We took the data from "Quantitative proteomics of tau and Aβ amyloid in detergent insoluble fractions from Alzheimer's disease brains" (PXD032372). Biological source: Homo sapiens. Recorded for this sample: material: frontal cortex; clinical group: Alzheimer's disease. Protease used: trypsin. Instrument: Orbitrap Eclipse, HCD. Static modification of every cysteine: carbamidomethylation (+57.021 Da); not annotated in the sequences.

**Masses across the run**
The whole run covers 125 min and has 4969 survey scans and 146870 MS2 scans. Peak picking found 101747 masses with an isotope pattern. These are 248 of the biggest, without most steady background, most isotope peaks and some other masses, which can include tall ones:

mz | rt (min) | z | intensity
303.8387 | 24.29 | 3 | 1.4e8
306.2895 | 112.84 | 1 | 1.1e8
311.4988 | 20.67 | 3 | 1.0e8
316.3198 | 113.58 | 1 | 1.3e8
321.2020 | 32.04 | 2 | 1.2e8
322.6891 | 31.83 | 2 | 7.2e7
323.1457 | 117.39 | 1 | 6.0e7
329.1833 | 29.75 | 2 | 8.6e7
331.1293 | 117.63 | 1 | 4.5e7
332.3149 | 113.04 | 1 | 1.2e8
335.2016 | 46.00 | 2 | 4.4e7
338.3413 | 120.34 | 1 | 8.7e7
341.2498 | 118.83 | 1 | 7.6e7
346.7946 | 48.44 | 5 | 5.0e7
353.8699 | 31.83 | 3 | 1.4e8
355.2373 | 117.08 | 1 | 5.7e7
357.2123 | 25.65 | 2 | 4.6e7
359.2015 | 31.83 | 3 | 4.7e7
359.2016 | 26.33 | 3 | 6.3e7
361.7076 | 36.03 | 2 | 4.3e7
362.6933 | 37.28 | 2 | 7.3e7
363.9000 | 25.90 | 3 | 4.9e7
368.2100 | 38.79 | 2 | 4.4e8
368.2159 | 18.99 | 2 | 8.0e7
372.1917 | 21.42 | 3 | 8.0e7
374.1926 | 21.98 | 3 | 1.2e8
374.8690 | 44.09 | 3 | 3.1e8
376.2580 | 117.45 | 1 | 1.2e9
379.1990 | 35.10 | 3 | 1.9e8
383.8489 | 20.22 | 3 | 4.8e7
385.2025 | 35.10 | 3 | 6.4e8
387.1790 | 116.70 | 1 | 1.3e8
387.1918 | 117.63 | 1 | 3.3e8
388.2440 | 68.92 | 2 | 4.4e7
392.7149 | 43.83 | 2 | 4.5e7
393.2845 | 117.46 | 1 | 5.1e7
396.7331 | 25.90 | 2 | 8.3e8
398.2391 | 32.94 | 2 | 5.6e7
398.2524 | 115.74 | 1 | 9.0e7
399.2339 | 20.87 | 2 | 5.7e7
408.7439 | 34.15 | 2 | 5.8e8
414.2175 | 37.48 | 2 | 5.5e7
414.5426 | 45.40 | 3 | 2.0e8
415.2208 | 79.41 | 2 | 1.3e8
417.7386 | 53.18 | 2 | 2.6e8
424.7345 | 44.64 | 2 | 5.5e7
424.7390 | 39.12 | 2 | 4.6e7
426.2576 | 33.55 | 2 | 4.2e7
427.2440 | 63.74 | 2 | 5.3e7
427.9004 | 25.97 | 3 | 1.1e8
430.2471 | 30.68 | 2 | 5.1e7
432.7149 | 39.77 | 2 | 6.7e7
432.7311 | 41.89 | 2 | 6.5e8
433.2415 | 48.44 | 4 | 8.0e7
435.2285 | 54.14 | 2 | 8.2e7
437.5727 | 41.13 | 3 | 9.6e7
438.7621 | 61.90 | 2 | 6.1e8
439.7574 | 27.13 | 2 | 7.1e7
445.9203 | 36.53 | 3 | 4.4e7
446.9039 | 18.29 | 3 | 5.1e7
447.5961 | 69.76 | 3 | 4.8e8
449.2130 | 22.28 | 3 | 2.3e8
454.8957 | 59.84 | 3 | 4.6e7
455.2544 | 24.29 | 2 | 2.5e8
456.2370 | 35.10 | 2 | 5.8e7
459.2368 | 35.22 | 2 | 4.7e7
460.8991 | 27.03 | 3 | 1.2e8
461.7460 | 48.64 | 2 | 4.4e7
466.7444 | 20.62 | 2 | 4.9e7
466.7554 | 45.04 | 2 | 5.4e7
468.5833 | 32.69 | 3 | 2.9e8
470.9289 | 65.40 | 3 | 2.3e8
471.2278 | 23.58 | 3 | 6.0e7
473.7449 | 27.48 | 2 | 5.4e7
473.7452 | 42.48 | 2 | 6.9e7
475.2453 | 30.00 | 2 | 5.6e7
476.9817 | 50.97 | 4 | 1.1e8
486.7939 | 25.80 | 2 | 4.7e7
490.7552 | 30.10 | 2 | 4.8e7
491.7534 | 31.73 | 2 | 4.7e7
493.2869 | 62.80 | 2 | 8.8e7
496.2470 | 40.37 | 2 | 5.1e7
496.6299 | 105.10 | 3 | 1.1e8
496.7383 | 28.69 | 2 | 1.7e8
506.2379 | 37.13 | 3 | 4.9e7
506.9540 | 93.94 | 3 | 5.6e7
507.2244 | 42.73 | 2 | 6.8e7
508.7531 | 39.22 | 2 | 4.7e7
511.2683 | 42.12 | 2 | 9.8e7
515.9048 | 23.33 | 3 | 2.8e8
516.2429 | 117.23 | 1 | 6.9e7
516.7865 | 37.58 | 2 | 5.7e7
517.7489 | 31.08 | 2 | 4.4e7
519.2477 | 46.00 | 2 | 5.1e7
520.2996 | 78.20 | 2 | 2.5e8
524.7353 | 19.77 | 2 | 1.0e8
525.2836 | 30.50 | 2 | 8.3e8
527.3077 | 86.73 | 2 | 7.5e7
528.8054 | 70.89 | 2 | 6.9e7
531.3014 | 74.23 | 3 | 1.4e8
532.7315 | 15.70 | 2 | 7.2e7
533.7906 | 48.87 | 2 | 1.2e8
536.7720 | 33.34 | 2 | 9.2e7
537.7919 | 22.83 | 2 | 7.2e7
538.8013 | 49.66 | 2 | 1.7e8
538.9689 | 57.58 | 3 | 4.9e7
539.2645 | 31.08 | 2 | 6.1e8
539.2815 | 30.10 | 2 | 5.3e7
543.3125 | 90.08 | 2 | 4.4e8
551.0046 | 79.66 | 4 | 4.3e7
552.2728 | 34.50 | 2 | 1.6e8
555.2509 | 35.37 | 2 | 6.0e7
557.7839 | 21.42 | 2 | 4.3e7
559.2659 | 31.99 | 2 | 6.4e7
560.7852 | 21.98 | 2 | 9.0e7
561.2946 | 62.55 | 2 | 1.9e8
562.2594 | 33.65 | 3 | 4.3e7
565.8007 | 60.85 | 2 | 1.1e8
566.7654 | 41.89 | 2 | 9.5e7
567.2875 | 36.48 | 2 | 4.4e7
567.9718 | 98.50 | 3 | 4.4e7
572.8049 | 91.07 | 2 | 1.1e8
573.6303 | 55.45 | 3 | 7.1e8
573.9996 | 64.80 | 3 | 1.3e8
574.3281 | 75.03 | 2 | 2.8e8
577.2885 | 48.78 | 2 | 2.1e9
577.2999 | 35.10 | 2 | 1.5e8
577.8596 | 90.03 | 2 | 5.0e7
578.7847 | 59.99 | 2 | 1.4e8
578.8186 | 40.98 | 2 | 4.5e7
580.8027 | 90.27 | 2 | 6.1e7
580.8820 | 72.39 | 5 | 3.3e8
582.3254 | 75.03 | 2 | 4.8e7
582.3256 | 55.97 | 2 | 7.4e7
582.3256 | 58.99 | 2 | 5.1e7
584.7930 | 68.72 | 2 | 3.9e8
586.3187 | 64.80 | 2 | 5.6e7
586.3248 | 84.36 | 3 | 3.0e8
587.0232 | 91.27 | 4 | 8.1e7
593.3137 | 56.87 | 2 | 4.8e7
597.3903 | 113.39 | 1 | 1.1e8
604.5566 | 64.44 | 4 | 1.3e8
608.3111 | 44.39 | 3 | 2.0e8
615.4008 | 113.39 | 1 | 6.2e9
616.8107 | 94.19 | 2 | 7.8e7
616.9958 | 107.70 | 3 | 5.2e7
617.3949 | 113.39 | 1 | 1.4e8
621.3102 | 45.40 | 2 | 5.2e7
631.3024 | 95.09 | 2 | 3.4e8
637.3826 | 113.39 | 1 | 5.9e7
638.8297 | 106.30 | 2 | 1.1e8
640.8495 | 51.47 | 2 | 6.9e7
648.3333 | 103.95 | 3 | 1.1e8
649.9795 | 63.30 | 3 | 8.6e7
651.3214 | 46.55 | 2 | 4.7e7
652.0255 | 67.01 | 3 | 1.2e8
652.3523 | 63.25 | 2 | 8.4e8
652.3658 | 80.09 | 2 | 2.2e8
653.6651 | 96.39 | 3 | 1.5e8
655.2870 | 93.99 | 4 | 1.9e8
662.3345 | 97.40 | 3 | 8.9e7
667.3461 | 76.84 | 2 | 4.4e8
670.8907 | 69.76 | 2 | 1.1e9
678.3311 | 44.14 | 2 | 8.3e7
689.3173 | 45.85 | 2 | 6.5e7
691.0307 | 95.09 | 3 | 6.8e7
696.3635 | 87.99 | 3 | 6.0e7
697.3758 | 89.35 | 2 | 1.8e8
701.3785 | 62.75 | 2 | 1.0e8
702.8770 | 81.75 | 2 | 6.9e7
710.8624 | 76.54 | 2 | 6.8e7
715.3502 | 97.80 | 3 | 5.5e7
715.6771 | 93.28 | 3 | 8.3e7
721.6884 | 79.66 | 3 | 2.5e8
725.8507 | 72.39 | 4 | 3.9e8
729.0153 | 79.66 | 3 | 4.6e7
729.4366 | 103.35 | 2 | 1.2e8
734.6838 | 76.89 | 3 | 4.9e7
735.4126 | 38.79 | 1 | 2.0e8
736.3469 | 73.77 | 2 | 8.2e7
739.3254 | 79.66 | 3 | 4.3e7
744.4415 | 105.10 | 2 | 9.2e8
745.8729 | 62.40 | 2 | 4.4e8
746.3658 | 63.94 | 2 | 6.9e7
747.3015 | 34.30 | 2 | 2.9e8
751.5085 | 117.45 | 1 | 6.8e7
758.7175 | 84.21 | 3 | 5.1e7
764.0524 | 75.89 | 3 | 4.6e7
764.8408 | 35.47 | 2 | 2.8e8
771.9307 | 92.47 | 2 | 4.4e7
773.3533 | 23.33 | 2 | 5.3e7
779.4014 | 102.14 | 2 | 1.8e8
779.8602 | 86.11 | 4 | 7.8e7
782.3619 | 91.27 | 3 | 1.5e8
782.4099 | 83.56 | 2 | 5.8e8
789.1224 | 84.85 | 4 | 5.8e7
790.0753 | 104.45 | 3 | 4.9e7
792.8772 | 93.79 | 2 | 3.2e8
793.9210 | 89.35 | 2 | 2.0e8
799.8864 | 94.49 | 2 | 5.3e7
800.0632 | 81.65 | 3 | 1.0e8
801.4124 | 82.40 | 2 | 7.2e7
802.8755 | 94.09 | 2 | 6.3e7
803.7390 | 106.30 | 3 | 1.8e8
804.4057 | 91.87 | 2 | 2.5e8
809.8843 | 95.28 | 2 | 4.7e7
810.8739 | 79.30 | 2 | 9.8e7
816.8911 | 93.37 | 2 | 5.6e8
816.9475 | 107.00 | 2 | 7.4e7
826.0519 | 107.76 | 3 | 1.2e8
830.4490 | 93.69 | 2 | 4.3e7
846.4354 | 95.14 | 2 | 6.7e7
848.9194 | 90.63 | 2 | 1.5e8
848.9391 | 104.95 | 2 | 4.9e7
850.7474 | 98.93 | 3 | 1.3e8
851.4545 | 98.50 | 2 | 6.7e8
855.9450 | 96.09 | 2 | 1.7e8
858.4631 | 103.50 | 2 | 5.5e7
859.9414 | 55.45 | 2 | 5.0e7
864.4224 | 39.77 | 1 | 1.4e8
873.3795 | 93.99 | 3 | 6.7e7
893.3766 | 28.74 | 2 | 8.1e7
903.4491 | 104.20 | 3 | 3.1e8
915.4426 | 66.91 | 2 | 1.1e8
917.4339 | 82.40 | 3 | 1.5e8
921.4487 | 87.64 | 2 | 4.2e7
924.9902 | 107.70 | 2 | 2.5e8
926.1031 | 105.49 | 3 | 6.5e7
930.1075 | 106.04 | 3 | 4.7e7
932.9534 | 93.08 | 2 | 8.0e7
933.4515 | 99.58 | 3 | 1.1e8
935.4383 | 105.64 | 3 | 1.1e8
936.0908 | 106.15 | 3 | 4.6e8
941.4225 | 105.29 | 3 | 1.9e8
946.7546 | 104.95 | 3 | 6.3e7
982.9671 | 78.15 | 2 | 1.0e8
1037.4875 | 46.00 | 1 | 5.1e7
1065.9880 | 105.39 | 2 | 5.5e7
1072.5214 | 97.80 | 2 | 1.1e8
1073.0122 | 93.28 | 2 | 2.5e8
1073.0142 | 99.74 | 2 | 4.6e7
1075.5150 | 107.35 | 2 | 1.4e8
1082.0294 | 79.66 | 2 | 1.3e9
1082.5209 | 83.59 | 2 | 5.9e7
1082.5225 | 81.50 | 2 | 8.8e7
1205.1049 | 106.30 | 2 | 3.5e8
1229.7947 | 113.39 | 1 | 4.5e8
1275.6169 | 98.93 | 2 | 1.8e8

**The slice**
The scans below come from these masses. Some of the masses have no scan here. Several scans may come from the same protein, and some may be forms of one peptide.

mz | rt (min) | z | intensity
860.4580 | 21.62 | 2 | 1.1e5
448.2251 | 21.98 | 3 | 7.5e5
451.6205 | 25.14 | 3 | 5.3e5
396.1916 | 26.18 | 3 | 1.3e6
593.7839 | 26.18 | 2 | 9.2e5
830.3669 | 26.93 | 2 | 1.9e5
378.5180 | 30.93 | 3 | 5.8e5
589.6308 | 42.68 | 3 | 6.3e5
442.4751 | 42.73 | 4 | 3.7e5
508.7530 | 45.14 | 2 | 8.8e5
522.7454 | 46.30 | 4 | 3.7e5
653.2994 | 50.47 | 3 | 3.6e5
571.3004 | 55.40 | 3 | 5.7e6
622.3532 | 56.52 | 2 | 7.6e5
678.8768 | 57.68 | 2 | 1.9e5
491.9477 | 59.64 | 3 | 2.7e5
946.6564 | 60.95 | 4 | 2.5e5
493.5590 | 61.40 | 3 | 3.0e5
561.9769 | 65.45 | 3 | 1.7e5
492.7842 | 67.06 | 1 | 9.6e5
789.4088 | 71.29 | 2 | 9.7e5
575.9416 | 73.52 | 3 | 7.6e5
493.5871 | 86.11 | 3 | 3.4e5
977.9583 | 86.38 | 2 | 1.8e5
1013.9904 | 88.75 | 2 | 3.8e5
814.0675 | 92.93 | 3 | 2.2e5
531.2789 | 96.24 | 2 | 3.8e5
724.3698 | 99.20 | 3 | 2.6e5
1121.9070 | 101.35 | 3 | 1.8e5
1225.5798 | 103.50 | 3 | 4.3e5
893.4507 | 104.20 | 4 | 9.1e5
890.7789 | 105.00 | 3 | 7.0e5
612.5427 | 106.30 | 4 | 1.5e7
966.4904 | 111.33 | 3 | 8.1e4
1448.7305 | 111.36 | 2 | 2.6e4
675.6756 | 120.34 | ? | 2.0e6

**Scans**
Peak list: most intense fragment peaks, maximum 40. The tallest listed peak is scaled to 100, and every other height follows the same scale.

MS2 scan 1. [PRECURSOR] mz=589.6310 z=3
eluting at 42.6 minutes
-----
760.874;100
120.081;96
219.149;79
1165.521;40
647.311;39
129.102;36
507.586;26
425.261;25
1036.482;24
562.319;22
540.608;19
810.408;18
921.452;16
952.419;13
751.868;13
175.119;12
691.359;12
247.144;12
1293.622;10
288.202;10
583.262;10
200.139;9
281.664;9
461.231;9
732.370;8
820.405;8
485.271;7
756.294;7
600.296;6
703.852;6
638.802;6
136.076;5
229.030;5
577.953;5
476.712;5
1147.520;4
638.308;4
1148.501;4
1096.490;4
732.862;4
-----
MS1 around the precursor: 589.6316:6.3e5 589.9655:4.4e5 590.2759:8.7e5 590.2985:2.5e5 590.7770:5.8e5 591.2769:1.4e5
Ions assigned: 120.081: immonium F, 175.119: y1, 219.149: a2, 247.144: b2, 281.664: y4^2, 288.202: y2, 425.261: y3, 461.231: y7^2, 507.586: y13^3, 540.608: y14^3, 562.319: y4, 583.262: y9^2, 638.308: y10-18^2, 638.802: y10-17^2, 647.311: y10^2, 691.359: y5, 703.852: y11^2, 732.370: y12^2, 751.868: y13-18^2, 760.874: y13^2, 810.408: y14^2, 820.405: y6, 921.452: y7, 1036.482: y8, 1147.520: y9-18, 1148.501: y9-17, 1165.521: y9, 1293.622: y10
Candidate peptides:
1. FVGGIKEDTEEHHLR (secure, 99%)
Source protein: Heterogeneous nuclear ribonucleoproteins A2/B1 (HNRNPA2B1, P22626) (or a close relative)

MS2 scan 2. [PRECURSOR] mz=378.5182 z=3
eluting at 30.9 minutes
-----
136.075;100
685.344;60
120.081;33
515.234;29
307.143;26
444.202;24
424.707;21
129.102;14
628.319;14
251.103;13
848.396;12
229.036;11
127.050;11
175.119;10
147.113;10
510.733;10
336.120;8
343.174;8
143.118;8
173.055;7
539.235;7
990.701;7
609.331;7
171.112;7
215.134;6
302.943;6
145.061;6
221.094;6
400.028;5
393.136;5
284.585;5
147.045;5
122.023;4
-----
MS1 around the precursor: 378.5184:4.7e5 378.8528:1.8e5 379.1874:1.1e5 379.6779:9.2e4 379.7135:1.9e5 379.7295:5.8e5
Ions assigned: 129.102: y1-18, 136.075: immonium Y, 143.118: a2, 145.061: int GD-28, 147.113: y1, 171.112: b2, 173.055: int GD, 221.094: int YG, 307.143: y2, 336.120: int GDY, 343.174: y6^2, 393.136: int GDYG, 424.707: y7^2, 444.202: y3, 510.733: y9^2, 515.234: y4, 628.319: y5, 685.344: y6, 848.396: y7
Candidate peptides:
1. IGDYGLAHCK (secure, 99%)
Source protein: Serine/threonine-protein kinase LMTK1 (AATK, Q6ZMQ8)

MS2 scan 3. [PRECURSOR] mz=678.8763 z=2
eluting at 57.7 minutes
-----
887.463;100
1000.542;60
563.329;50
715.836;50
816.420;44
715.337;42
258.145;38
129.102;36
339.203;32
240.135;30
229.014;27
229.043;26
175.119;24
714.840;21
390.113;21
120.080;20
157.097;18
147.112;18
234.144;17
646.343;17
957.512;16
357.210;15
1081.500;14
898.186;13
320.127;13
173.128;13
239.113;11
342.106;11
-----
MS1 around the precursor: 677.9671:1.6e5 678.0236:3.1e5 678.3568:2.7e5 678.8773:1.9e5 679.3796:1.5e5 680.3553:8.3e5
Ions assigned: 129.102: a2, 157.097: b2, 175.119: y1, 240.135: b3-18, 258.145: b3, 339.203: b4-18, 357.210: b4, 816.420: y7, 887.463: y8, 1000.542: y9
Candidate peptides:
1. GVTVIASTNPELR (secure, 99%)
Source protein: Calmodulin-binding transcription activator 1 (CAMTA1, Q9Y6Y1)

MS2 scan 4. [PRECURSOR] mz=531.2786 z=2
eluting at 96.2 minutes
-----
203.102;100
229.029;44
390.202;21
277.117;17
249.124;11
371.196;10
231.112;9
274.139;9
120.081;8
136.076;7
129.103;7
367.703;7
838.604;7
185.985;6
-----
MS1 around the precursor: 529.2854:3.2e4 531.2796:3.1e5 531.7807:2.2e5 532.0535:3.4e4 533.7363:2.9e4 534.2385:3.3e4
Ions assigned: 120.081: immonium F, 203.102: y2, 249.124: a2, 274.139: y3, 277.117: b2, 371.196: int LGEA, 390.202: b3
Candidate peptides:
1. EFLVLGEAPS (probable, 90%)
Source protein: NCK-interacting protein with SH3 domain (NCKIPSD, Q9NZQ3)

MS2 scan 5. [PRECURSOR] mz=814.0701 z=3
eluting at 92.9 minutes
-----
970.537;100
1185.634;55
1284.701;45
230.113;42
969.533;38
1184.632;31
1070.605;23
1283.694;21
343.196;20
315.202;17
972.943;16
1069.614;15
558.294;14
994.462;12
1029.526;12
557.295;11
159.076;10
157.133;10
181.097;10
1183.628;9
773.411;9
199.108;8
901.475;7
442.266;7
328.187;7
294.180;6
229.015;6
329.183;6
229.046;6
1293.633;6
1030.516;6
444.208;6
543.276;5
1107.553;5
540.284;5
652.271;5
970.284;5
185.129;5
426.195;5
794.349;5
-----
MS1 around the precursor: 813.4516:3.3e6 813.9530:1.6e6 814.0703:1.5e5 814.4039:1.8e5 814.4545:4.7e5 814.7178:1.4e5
Ions assigned: 157.133: a2, 185.129: b2, 794.349: y6, 972.943: y16^2, 994.462: y8, 1107.553: y9, 1293.633: y10
Candidate peptides:
1. ALPTLPSSQHDWLSLDDNQFR (probable, 90%)
Source protein: Calmodulin-binding transcription activator 1 (CAMTA1, Q9Y6Y1)

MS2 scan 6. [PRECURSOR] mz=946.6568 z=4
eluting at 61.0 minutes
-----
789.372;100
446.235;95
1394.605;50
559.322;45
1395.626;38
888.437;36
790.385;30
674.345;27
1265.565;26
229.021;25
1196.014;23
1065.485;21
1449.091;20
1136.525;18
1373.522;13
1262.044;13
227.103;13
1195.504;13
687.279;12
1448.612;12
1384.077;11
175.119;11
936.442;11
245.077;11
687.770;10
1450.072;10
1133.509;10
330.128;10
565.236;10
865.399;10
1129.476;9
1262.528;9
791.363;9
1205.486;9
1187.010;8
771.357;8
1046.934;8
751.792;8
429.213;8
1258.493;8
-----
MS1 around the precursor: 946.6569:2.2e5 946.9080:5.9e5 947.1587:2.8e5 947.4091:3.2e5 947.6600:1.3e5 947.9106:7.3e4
Ions assigned: 175.119: y1, 227.103: int EP, 245.077: int ED, 330.128: int EAE, 429.213: y4-17, 446.235: y4, 559.322: y5, 674.345: y6, 771.357: y7-18, 789.372: y7, 865.399: b8, 888.437: y8, 936.442: b9, 1046.934: y19^2, 1065.485: b10, 1136.525: b11, 1187.010: y22-17^2, 1195.504: y22^2, 1196.014: b23-17^2, 1262.044: b24^2, 1265.565: b12, 1384.077: b26^2, 1394.605: b13, 1448.612: b27^2
Candidate peptides:
1. ADVLEAHEAEAEEPEAGKSEAEDDEDEVDDLPSSR (probable, 90%)
Source protein: Kinase suppressor of Ras 1 (KSR1, Q8IVT5)

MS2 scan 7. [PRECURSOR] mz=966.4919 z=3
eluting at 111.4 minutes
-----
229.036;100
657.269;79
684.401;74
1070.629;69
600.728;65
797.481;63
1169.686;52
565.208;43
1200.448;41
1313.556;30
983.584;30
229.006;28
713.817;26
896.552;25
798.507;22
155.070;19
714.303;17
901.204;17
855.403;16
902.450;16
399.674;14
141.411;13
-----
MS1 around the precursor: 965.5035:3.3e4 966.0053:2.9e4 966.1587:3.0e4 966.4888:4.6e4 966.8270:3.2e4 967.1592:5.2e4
Ions assigned: 684.401: y6, 797.481: y7, 896.552: y8, 983.584: y9, 1070.629: y10, 1169.686: y11, 1200.448: b11
Candidate peptides:
1. CFGAM[Oxidation]CSLDAAIISTLVSSVLPVELAR via the M+1 peak (probable, 90%)
Source protein: NCK-interacting protein with SH3 domain (NCKIPSD, Q9NZQ3)

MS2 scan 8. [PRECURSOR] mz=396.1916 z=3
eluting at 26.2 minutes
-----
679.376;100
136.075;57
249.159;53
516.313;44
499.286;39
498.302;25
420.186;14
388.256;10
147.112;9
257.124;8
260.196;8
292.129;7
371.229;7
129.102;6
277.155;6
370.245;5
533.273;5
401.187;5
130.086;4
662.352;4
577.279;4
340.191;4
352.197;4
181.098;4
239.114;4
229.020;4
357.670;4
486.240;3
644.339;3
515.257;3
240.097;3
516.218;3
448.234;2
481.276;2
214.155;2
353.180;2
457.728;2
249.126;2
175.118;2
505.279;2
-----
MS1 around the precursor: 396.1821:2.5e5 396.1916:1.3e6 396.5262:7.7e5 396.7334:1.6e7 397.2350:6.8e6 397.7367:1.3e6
Ions assigned: 175.118: y1, 357.670: y5^2, 401.187: y6^2, 448.234: y3, 457.728: y7^2, 486.240: y8^2, 577.279: y4
Candidate peptides:
1. NTGLSHELCR (probable, 90%)
Source protein: NCK-interacting protein with SH3 domain (NCKIPSD, Q9NZQ3)

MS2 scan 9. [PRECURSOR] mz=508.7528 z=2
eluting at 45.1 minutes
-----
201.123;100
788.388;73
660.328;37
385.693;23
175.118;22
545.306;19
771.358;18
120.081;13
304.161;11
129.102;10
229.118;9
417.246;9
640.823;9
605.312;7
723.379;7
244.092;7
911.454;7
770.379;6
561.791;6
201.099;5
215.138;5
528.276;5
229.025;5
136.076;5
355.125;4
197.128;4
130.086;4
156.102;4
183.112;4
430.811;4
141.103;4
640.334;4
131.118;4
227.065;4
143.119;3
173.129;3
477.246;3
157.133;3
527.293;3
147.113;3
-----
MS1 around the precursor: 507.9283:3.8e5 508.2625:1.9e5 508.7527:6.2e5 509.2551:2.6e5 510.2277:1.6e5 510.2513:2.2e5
Ions assigned: 175.118: y1, 201.123: a2, 229.118: b2, 244.092: int QD, 304.161: y2, 385.693: y6-18^2, 417.246: y3, 527.293: y4-18, 528.276: y4-17, 545.306: y4, 660.328: y5, 770.379: y6-18, 771.358: y6-17, 788.388: y6
Candidate peptides:
1. DIQDQLER (secure, 99%)
Source protein: Cyclin-dependent kinase 14 (CDK14, O94921)

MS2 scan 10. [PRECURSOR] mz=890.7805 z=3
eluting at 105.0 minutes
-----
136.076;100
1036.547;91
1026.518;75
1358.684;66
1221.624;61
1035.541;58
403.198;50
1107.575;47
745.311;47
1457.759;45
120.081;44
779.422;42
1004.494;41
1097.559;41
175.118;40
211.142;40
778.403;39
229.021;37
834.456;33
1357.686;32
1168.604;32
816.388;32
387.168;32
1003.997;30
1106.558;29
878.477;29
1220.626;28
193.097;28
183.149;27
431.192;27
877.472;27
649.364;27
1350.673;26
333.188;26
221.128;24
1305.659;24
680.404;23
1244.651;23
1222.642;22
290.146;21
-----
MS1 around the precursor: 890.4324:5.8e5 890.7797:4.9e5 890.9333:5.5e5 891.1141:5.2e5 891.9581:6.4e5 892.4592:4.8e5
Ions assigned: 120.081: immonium F, 175.118: y1, 333.188: y3, 387.168: b3-17, 431.192: y4-17, 778.403: b14-18^2, 816.388: y8, 1003.997: y20^2, 1004.494: y20^2 13C, 1026.518: y10, 1097.559: y11, 1168.604: y12, 1305.659: y13, 1358.684: y14-18
Candidate peptides:
1. QQFIFPDISAFAHAAPLPEAADGTR (probable, 90%)
Source protein: a variant or close relative of Kinase suppressor of Ras 1 (KSR1, Q8IVT5)

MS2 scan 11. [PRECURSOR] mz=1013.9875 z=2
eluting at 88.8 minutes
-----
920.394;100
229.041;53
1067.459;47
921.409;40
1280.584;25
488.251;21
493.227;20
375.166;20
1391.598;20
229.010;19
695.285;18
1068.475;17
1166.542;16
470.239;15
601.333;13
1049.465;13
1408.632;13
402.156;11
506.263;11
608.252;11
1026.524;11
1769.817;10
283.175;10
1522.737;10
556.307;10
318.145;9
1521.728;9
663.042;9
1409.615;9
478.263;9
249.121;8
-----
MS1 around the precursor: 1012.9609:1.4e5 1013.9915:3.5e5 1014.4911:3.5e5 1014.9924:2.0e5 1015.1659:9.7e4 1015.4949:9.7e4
Ions assigned: 488.251: b5-18, 493.227: y5, 506.263: b5, 601.333: b6-18, 608.252: y6, 695.285: y7, 920.394: y9, 1049.465: y10-18, 1067.459: y10, 1166.542: y11, 1280.584: y12, 1391.598: y13-17, 1408.632: y13, 1521.728: y14, 1522.737: y14 13C, 1769.817: y16
Candidate peptides:
1. IGSFTIQNVFPQSDGDSSK (secure, 99%)
Source protein: Heat shock 70 kDa protein 4L (HSPA4L, O95757)

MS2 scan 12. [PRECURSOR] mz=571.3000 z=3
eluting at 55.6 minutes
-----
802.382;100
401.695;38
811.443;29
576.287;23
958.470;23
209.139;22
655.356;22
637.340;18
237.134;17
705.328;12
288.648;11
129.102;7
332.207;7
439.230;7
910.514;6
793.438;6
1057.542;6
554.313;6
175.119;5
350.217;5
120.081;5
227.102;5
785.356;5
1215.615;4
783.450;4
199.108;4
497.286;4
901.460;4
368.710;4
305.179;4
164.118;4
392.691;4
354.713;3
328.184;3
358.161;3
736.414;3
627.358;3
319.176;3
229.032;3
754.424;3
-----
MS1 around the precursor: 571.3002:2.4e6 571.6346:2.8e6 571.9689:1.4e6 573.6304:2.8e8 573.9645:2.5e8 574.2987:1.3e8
Ions assigned: 120.081: immonium F, 175.119: y1, 199.108: int PE-28, 209.139: a2, 227.102: int PE, 237.134: b2, 288.648: y4^2, 319.176: b6-18^2, 328.184: b6^2, 332.207: b3-18, 350.217: b3, 368.710: b7-18^2, 392.691: y6-18^2, 401.695: y6^2, 439.230: y3, 497.286: b4, 554.313: b5, 576.287: y4, 627.358: a6, 637.340: b12^2, 655.356: b6, 705.328: y5, 736.414: b7-18, 754.424: b7, 783.450: a8, 785.356: y6-17, 793.438: b8-18, 802.382: y6, 811.443: b8, 901.460: y7, 910.514: b9, 958.470: y8, 1057.542: y9, 1215.615: y11
Candidate peptides:
1. HVLFGTVGVPEHTYR (secure, 99%)
Source protein: Thy-1 membrane glycoprotein (THY1, P04216)

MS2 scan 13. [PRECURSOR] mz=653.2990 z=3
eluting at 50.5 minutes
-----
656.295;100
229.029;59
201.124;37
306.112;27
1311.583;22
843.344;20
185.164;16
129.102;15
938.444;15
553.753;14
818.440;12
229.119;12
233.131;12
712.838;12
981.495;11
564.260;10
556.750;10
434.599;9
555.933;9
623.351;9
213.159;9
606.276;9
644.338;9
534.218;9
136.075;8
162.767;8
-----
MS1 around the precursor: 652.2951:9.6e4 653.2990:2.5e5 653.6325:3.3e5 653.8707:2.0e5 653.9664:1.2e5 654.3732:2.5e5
Ions assigned: 201.124: a2, 229.119: b2, 306.112: int SM[Oxidation]A, 534.218: b5, 564.260: y9^2, 656.295: y11^2, 712.838: y12^2, 843.344: y6, 1311.583: y11
Candidate peptides:
1. DLSM[Oxidation]ALPSGQVCHDQQR (probable, 90%)
Source protein: NCK-interacting protein with SH3 domain (NCKIPSD, Q9NZQ3)

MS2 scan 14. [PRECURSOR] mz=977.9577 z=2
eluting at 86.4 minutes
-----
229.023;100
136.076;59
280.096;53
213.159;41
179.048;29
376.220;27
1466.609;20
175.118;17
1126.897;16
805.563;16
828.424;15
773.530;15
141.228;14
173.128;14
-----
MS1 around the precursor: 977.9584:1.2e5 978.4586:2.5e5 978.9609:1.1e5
Ions assigned: 136.076: immonium Y, 179.048: y1, 213.159: b2, 280.096: y2, 376.220: b3, 1466.609: y13
Candidate peptides:
1. VLYLSAFTSKDEGTYTC (probable, 90%)
Source protein: Thy-1 membrane glycoprotein (THY1, P04216)

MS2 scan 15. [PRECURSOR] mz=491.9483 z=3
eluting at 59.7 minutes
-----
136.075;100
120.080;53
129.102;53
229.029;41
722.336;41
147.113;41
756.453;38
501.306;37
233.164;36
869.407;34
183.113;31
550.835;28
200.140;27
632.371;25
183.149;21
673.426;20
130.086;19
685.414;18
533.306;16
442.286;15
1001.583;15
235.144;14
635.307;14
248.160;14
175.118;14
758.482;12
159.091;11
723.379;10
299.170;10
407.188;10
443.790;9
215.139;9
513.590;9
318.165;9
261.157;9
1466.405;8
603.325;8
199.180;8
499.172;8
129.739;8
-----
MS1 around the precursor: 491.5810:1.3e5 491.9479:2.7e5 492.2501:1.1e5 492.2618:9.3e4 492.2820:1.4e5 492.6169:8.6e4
Ions assigned: 129.102: y1-18, 130.086: y1-17, 136.075: immonium Y, 147.113: y1, 183.113: a2, 443.790: y7^2, 501.306: y8^2, 550.835: y9^2, 632.371: y10^2, 758.482: y6, 1001.583: y8
Candidate peptides:
1. [Gln->pyro-Glu]-QVYVDKLQELKK (secure, 99%)
Source protein: Heat shock 70 kDa protein 4L (HSPA4L, O95757)

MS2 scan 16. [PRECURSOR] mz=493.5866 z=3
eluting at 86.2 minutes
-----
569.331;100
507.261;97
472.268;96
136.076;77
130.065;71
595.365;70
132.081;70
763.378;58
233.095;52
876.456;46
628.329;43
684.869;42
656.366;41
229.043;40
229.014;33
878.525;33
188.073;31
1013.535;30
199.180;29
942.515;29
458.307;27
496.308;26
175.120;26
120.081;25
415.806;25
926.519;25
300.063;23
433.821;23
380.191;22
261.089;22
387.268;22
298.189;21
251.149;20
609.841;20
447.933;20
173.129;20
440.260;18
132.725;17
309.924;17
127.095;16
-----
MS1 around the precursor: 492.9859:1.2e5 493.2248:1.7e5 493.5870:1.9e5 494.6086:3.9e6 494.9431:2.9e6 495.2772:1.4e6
Ions assigned: 136.076: immonium Y, 175.120: y1, 233.095: a2, 261.089: b2, 298.189: y5^2, 387.268: y3, 458.307: y4, 595.365: y5, 609.841: y10^2, 942.515: y8
Candidate peptides:
1. MEYLSLM[Oxidation]HAIVR (secure, 99%)
Source protein: NCK-interacting protein with SH3 domain (NCKIPSD, Q9NZQ3)

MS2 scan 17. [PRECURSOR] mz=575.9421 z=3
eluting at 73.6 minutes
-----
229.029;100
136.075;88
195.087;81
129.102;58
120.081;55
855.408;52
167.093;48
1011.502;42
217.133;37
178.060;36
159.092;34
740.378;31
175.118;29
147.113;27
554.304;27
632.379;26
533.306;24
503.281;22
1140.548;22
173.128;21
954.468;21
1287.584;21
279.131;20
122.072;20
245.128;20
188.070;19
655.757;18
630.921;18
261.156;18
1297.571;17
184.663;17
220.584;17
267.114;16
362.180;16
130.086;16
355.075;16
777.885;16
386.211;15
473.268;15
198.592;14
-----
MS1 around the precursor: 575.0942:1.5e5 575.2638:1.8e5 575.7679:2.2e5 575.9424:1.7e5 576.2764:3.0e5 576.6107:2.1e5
Ions assigned: 120.081: immonium F, 159.092: immonium W, 167.093: a2, 175.118: y1, 195.087: b2, 362.180: y5-17^2, 554.304: y4, 740.378: y5, 855.408: y6, 954.468: y7, 1011.502: y8, 1140.548: y9
Candidate peptides:
1. GHPFFEGVDWEHIR (secure, 99%)
Source protein: Serine/threonine-protein kinase 38-like (STK38L, Q9Y2H1)

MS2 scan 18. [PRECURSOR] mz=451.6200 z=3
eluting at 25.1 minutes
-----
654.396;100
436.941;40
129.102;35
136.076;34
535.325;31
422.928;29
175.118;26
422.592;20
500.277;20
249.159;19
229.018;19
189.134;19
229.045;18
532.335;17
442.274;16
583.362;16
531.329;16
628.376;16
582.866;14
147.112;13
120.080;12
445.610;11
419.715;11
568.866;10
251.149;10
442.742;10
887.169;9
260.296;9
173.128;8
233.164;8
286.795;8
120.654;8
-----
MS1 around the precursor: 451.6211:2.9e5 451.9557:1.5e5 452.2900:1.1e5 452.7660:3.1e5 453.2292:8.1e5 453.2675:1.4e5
Ions assigned: no ion series assigned
Candidate peptides: unassigned

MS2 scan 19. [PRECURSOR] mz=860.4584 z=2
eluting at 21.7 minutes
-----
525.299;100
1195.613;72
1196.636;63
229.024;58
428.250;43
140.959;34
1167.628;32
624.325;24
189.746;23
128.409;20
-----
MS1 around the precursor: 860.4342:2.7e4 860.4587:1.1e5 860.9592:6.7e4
Ions assigned: 428.250: y4, 525.299: y5, 1167.628: y11, 1195.613: b11
Candidate peptides:
1. RGTHTTVSQVQPPPSK (uncertain, 60%)
Source protein: NCK-interacting protein with SH3 domain (NCKIPSD, Q9NZQ3), if the peptide is right

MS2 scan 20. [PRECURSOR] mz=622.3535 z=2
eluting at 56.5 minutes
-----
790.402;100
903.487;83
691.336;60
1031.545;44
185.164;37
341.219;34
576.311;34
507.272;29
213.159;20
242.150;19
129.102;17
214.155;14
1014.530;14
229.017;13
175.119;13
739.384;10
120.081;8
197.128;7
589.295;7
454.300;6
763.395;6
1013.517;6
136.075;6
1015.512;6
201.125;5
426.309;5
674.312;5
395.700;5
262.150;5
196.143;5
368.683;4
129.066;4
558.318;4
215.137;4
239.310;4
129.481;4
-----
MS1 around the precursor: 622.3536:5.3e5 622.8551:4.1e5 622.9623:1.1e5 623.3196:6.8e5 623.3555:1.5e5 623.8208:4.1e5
Ions assigned: 175.119: y1, 185.164: a2, 201.125: int TV, 213.159: b2, 214.155: int LQ-28, 242.150: int LQ, 262.150: y2, 341.219: b3, 395.700: y7^2, 426.309: a4, 454.300: b4, 507.272: y9-18^2, 576.311: y5, 674.312: y6-17, 691.336: y6, 790.402: y7, 903.487: y8, 1014.530: y9-17, 1031.545: y9
Candidate peptides:
1. VLQIVDNTVSR (secure, 99%)
Source protein: Zinc finger E-box-binding homeobox 2 (ZEB2, O60315)

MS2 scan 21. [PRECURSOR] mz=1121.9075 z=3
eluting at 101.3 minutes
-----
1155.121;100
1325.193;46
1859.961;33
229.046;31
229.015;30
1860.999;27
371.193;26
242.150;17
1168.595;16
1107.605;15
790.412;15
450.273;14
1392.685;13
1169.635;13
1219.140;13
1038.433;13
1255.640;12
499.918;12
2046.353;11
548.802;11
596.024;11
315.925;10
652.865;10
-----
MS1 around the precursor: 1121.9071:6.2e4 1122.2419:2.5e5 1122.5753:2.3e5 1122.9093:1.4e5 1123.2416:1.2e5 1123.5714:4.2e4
Ions assigned: 242.150: b2, 371.193: b3, 450.273: int PPGVV, 1155.121: y22^2, 1168.595: y10, 1219.140: y24^2, 1255.640: y11, 1325.193: y26^2, 1392.685: y12, 1859.961: y17
Candidate peptides:
1. LQELCAPDGAPPGVVPVLSAHSPSLGSEYFIR (probable, 90%)
Source protein: Serine/threonine-protein kinase LMTK1 (AATK, Q6ZMQ8)

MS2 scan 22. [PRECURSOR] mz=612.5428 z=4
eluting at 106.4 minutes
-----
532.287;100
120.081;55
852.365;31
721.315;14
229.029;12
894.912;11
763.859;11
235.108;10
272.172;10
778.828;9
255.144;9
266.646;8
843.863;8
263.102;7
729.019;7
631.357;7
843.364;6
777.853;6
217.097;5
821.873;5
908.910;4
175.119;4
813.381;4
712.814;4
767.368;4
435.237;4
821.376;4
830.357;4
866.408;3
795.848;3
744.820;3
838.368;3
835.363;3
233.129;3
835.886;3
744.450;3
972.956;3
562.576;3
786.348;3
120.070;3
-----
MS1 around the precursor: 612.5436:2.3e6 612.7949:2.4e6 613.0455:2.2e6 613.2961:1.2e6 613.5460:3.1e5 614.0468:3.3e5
Ions assigned: no ion series assigned
Candidate peptides: no reliable match

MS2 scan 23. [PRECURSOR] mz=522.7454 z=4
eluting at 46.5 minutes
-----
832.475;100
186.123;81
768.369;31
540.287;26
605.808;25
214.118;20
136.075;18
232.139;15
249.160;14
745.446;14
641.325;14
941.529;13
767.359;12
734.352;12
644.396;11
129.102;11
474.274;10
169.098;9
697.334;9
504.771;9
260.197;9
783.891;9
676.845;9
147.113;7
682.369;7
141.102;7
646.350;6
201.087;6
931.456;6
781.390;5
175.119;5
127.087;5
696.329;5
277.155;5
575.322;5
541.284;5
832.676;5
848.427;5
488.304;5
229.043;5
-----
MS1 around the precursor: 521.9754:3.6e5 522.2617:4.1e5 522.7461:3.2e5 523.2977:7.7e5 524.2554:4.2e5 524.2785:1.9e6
Ions assigned: 175.119: y1, 232.139: y2, 504.771: y9^2, 540.287: y10^2, 605.808: y11^2, 641.325: y12^2, 676.845: y13^2, 734.352: y14^2, 781.390: y7, 783.891: y15^2
Candidate peptides:
1. SSM[Oxidation]AEVDAAMAARPHSIDGR (secure, 99%)
Source protein: Heterogeneous nuclear ribonucleoproteins A2/B1 (HNRNPA2B1, P22626)

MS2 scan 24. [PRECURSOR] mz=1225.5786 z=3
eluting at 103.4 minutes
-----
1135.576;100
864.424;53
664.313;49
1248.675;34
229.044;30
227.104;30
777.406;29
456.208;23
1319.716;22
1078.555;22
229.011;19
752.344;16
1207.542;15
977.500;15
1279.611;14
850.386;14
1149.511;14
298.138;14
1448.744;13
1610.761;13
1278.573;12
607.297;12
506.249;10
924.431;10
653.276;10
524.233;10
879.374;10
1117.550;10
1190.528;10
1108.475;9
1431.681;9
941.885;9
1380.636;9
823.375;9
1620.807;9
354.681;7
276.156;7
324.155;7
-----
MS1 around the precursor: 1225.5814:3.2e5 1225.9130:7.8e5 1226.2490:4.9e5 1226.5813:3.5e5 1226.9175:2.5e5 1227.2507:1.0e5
Ions assigned: 227.104: int PE, 276.156: y2, 298.138: int APE, 324.155: int PEP, 456.208: b5, 506.249: y4, 524.233: int PPAEE, 607.297: y5, 653.276: int PPAEEE, 664.313: y6, 777.406: y7, 850.386: b9, 864.424: y8, 977.500: y9, 1078.555: y10, 1108.475: b11, 1135.576: y11, 1207.542: b12, 1248.675: y12, 1278.573: b13, 1319.716: y13, 1448.744: y14
Candidate peptides:
1. ASAPEPPAEEEVATGTTSASDDLEALGTLSLGTTEEK (probable, 90%)
Source protein: NCK-interacting protein with SH3 domain (NCKIPSD, Q9NZQ3)

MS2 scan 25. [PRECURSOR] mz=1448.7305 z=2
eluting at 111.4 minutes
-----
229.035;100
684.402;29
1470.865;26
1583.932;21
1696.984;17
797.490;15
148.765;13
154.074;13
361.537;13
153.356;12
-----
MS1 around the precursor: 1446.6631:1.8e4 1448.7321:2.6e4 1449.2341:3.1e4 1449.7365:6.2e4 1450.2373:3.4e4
Ions assigned: 684.402: y6, 797.490: y7, 1470.865: y14, 1583.932: y15
Candidate peptides:
1. CFGAM[Oxidation]CSLDAAIISTLVSSVLPVELAR (uncertain, 60%)
Source protein: NCK-interacting protein with SH3 domain (NCKIPSD, Q9NZQ3), if the peptide is right

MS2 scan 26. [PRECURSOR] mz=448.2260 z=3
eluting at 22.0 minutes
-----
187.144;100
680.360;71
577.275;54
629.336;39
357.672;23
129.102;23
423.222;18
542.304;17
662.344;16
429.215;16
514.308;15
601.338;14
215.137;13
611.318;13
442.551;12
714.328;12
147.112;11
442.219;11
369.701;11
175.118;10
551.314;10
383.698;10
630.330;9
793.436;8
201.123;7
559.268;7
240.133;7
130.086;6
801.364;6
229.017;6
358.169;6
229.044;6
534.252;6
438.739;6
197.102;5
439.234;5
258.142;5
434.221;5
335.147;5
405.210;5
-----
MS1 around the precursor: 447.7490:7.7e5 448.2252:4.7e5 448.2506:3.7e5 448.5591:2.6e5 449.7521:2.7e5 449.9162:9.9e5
Against scan 8, this peptide measures about 156.10 Da heavier. Recurring here: scan 8's y1, y4 and y5^2.
Ions assigned: 175.118: y1, 240.133: int GLS-18, 258.142: int GLS, 335.147: y2, 357.672: y5^2, 383.698: b7^2, 429.215: b4, 442.219: p-18^3, 442.551: p-17^3, 514.308: a5, 542.304: b5, 559.268: y4-18, 577.275: y4, 601.338: a6, 611.318: b6-18, 629.336: b6, 714.328: y5, 801.364: y6
Candidate peptides:
1. RNTGLSHELCR (secure, 99%)
Source protein: NCK-interacting protein with SH3 domain (NCKIPSD, Q9NZQ3)
Looks chimeric with: TIEKFEK [z=2] - 147.112: y1, 215.137: b2, 423.222: y3, 551.314: y4, 680.360: y5, 793.436: y6

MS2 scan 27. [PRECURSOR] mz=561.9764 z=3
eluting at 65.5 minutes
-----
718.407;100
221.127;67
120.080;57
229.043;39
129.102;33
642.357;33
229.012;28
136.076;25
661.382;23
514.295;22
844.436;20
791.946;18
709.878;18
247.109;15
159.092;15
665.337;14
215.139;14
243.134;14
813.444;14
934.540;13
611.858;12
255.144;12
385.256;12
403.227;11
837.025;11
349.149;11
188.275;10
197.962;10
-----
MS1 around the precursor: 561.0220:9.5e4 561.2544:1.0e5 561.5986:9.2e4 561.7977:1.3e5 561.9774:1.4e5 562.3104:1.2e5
Ions assigned: 120.080: immonium F, 215.139: int EI-28, 221.127: a2, 243.134: int EI, 255.144: y2-17, 385.256: y3, 514.295: y4, 611.858: y10^2, 642.357: y5, 661.382: y11^2, 718.407: y12^2, 791.946: y13^2, 844.436: b7
Candidate peptides:
1. TFNVRPEVVQEIPR (secure, 99%)
Source protein: Kinase suppressor of Ras 1 (KSR1, Q8IVT5)

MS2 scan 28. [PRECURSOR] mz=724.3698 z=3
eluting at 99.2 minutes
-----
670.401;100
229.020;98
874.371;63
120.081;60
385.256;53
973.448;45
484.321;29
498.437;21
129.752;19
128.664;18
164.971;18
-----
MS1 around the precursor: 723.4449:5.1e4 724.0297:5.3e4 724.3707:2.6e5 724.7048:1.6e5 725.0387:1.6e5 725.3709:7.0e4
Ions assigned: 120.081: immonium F, 385.256: y3, 484.321: y4, 670.401: y5, 874.371: b6, 973.448: b7
Candidate peptides:
1. YREDYFVTADQLWVPLR (probable, 90%)
Source protein: Serine/threonine-protein kinase LMTK1 (AATK, Q6ZMQ8)

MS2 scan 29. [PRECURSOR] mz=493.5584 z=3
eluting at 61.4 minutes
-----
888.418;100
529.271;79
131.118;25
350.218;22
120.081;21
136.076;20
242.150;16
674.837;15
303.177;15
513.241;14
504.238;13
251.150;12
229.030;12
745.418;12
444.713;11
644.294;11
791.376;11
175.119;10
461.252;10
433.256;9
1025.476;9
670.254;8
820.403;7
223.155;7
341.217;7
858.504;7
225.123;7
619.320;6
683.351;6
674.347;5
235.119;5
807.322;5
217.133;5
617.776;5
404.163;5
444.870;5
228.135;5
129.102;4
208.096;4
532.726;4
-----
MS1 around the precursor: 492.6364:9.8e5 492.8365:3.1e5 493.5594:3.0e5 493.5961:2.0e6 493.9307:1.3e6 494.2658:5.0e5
Ions assigned: 120.081: immonium F, 136.076: immonium Y, 175.119: y1, 217.133: a2, 404.163: y6^2, 532.726: y8^2, 617.776: y10^2, 670.254: y5, 807.322: y6
Candidate peptides:
1. FPGIWAHGDYCR (probable, 90%)
Source protein: Acetoacetyl-CoA synthetase (AACS, Q86V21)
Looks chimeric with: LQVLHPFDPEQR [z=3] - 242.150: b2, 303.177: y2, 341.217: b3, 529.271: y4, 888.418: y7, 1025.476: y8

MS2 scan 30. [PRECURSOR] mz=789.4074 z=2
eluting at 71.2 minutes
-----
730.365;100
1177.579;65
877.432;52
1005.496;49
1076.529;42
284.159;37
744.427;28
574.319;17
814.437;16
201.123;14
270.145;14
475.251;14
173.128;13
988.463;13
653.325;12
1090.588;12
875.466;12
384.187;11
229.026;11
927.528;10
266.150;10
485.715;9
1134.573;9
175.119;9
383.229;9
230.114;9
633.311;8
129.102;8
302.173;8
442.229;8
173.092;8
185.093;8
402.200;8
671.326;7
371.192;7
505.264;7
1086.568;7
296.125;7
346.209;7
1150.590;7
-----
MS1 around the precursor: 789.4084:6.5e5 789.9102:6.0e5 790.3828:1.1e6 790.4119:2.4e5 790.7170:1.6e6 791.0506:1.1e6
Ions assigned: 173.092: int TA, 173.128: a2, 175.119: y1, 201.123: b2, 284.159: b3-18, 302.173: b3, 383.229: b4-18, 505.264: y4, 633.311: y6, 730.365: y7, 877.432: y8, 988.463: y9-17, 1005.496: y9, 1076.529: y10, 1177.579: y11
Candidate peptides:
1. LSTVTAQFPGACGLR (secure, 99%)
Source protein: TAR DNA-binding protein 43 (TARDBP, Q13148)

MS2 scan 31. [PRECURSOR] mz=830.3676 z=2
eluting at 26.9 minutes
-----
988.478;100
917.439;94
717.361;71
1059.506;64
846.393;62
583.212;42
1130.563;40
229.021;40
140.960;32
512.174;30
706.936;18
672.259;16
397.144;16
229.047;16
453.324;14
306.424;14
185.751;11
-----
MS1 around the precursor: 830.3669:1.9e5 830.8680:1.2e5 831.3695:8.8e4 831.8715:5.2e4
Ions assigned: 397.144: b6-18, 512.174: b7-18, 583.212: b8-18, 672.259: b9, 717.361: y9, 846.393: y10, 917.439: y11, 988.478: y12, 1059.506: y13, 1130.563: y14
Candidate peptides:
1. EGGGGGDAAAAEGGAGAAASR (probable, 90%)
Source protein: Kinase suppressor of Ras 1 (KSR1, Q8IVT5)

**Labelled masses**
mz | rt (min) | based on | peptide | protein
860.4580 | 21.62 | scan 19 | RGTHTTVSQVQPPPSK (uncertain) | NCKIPSD, if the peptide is right
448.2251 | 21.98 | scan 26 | RNTGLSHELCR | NCKIPSD
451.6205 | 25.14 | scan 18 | no label | -
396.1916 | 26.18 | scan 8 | NTGLSHELCR | NCKIPSD
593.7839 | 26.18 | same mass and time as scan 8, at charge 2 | NTGLSHELCR | NCKIPSD
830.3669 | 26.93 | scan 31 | EGGGGGDAAAAEGGAGAAASR | KSR1
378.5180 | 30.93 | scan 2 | IGDYGLAHCK | AATK
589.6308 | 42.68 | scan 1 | FVGGIKEDTEEHHLR | HNRNPA2B1 (or a close relative)
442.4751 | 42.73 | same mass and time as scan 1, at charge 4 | FVGGIKEDTEEHHLR | HNRNPA2B1 (or a close relative)
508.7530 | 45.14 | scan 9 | DIQDQLER | CDK14
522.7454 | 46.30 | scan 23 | SSM[Oxidation]AEVDAAMAARPHSIDGR | HNRNPA2B1
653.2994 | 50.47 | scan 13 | DLSM[Oxidation]ALPSGQVCHDQQR | NCKIPSD
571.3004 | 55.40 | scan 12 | HVLFGTVGVPEHTYR | THY1
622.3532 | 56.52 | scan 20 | VLQIVDNTVSR | ZEB2
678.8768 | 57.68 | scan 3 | GVTVIASTNPELR | CAMTA1
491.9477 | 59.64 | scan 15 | [Gln->pyro-Glu]-QVYVDKLQELKK | HSPA4L
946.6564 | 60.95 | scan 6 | ADVLEAHEAEAEEPEAGKSEAEDDEDEVDDLPSSR | KSR1
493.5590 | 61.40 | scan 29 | FPGIWAHGDYCR | AACS
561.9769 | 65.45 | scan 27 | TFNVRPEVVQEIPR | KSR1
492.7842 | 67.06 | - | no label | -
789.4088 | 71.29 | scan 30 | LSTVTAQFPGACGLR | TARDBP
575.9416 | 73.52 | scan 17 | GHPFFEGVDWEHIR | STK38L
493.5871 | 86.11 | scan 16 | MEYLSLM[Oxidation]HAIVR | NCKIPSD
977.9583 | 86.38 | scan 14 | VLYLSAFTSKDEGTYTC | THY1
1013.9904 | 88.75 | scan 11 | IGSFTIQNVFPQSDGDSSK | HSPA4L
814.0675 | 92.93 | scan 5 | ALPTLPSSQHDWLSLDDNQFR | CAMTA1
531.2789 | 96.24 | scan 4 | EFLVLGEAPS | NCKIPSD
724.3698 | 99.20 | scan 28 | YREDYFVTADQLWVPLR | AATK
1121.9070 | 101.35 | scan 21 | LQELCAPDGAPPGVVPVLSAHSPSLGSEYFIR | AATK
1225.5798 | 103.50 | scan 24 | ASAPEPPAEEEVATGTTSASDDLEALGTLSLGTTEEK | NCKIPSD
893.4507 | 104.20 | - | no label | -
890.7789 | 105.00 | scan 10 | QQFIFPDISAFAHAAPLPEAADGTR | a variant or close relative of KSR1
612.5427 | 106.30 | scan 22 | no label | -
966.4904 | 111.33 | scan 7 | CFGAM[Oxidation]CSLDAAIISTLVSSVLPVELAR via the M+1 peak | NCKIPSD
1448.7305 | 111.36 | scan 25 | CFGAM[Oxidation]CSLDAAIISTLVSSVLPVELAR (uncertain) | NCKIPSD, if the peptide is right
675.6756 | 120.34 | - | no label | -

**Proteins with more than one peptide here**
- Scans 1 and 23: 2 peptides of Heterogeneous nuclear ribonucleoproteins A2/B1 (HNRNPA2B1, P22626). These scans cover residues 70-89 and 115-129 of its 353 residues. 1 of the peptides could also come from a close relative.
- Scans 2, 21 and 28: 3 peptides of Serine/threonine-protein kinase LMTK1 (AATK, Q6ZMQ8). These scans cover residues 269-295 and 502-533 of its 1374 residues.
- Scans 3 and 5: 2 peptides of Calmodulin-binding transcription activator 1 (CAMTA1, Q9Y6Y1). These scans cover residues 956-976 and 1210-1222 of its 1673 residues.
- Scans 4, 7, 8, 13, 16, 24 and 26: 7 peptides of NCK-interacting protein with SH3 domain (NCKIPSD, Q9NZQ3). These scans cover residues 265-301, 322-332, 365-381, 463-489, 658-669 and 713-722 of its 722 residues. Scans 19 and 25 may belong here too.
- Scans 6, 10, 27 and 31: 4 peptides of Kinase suppressor of Ras 1 (KSR1, Q8IVT5) or of its close relatives.
- Scans 11 and 15: 2 peptides of Heat shock 70 kDa protein 4L (HSPA4L, O95757). These scans cover residues 459-477 and 672-683 of its 839 residues.
- Scans 12 and 14: 2 peptides of Thy-1 membrane glycoprotein (THY1, P04216). These scans cover residues 61-75 and 88-104 of its 161 residues.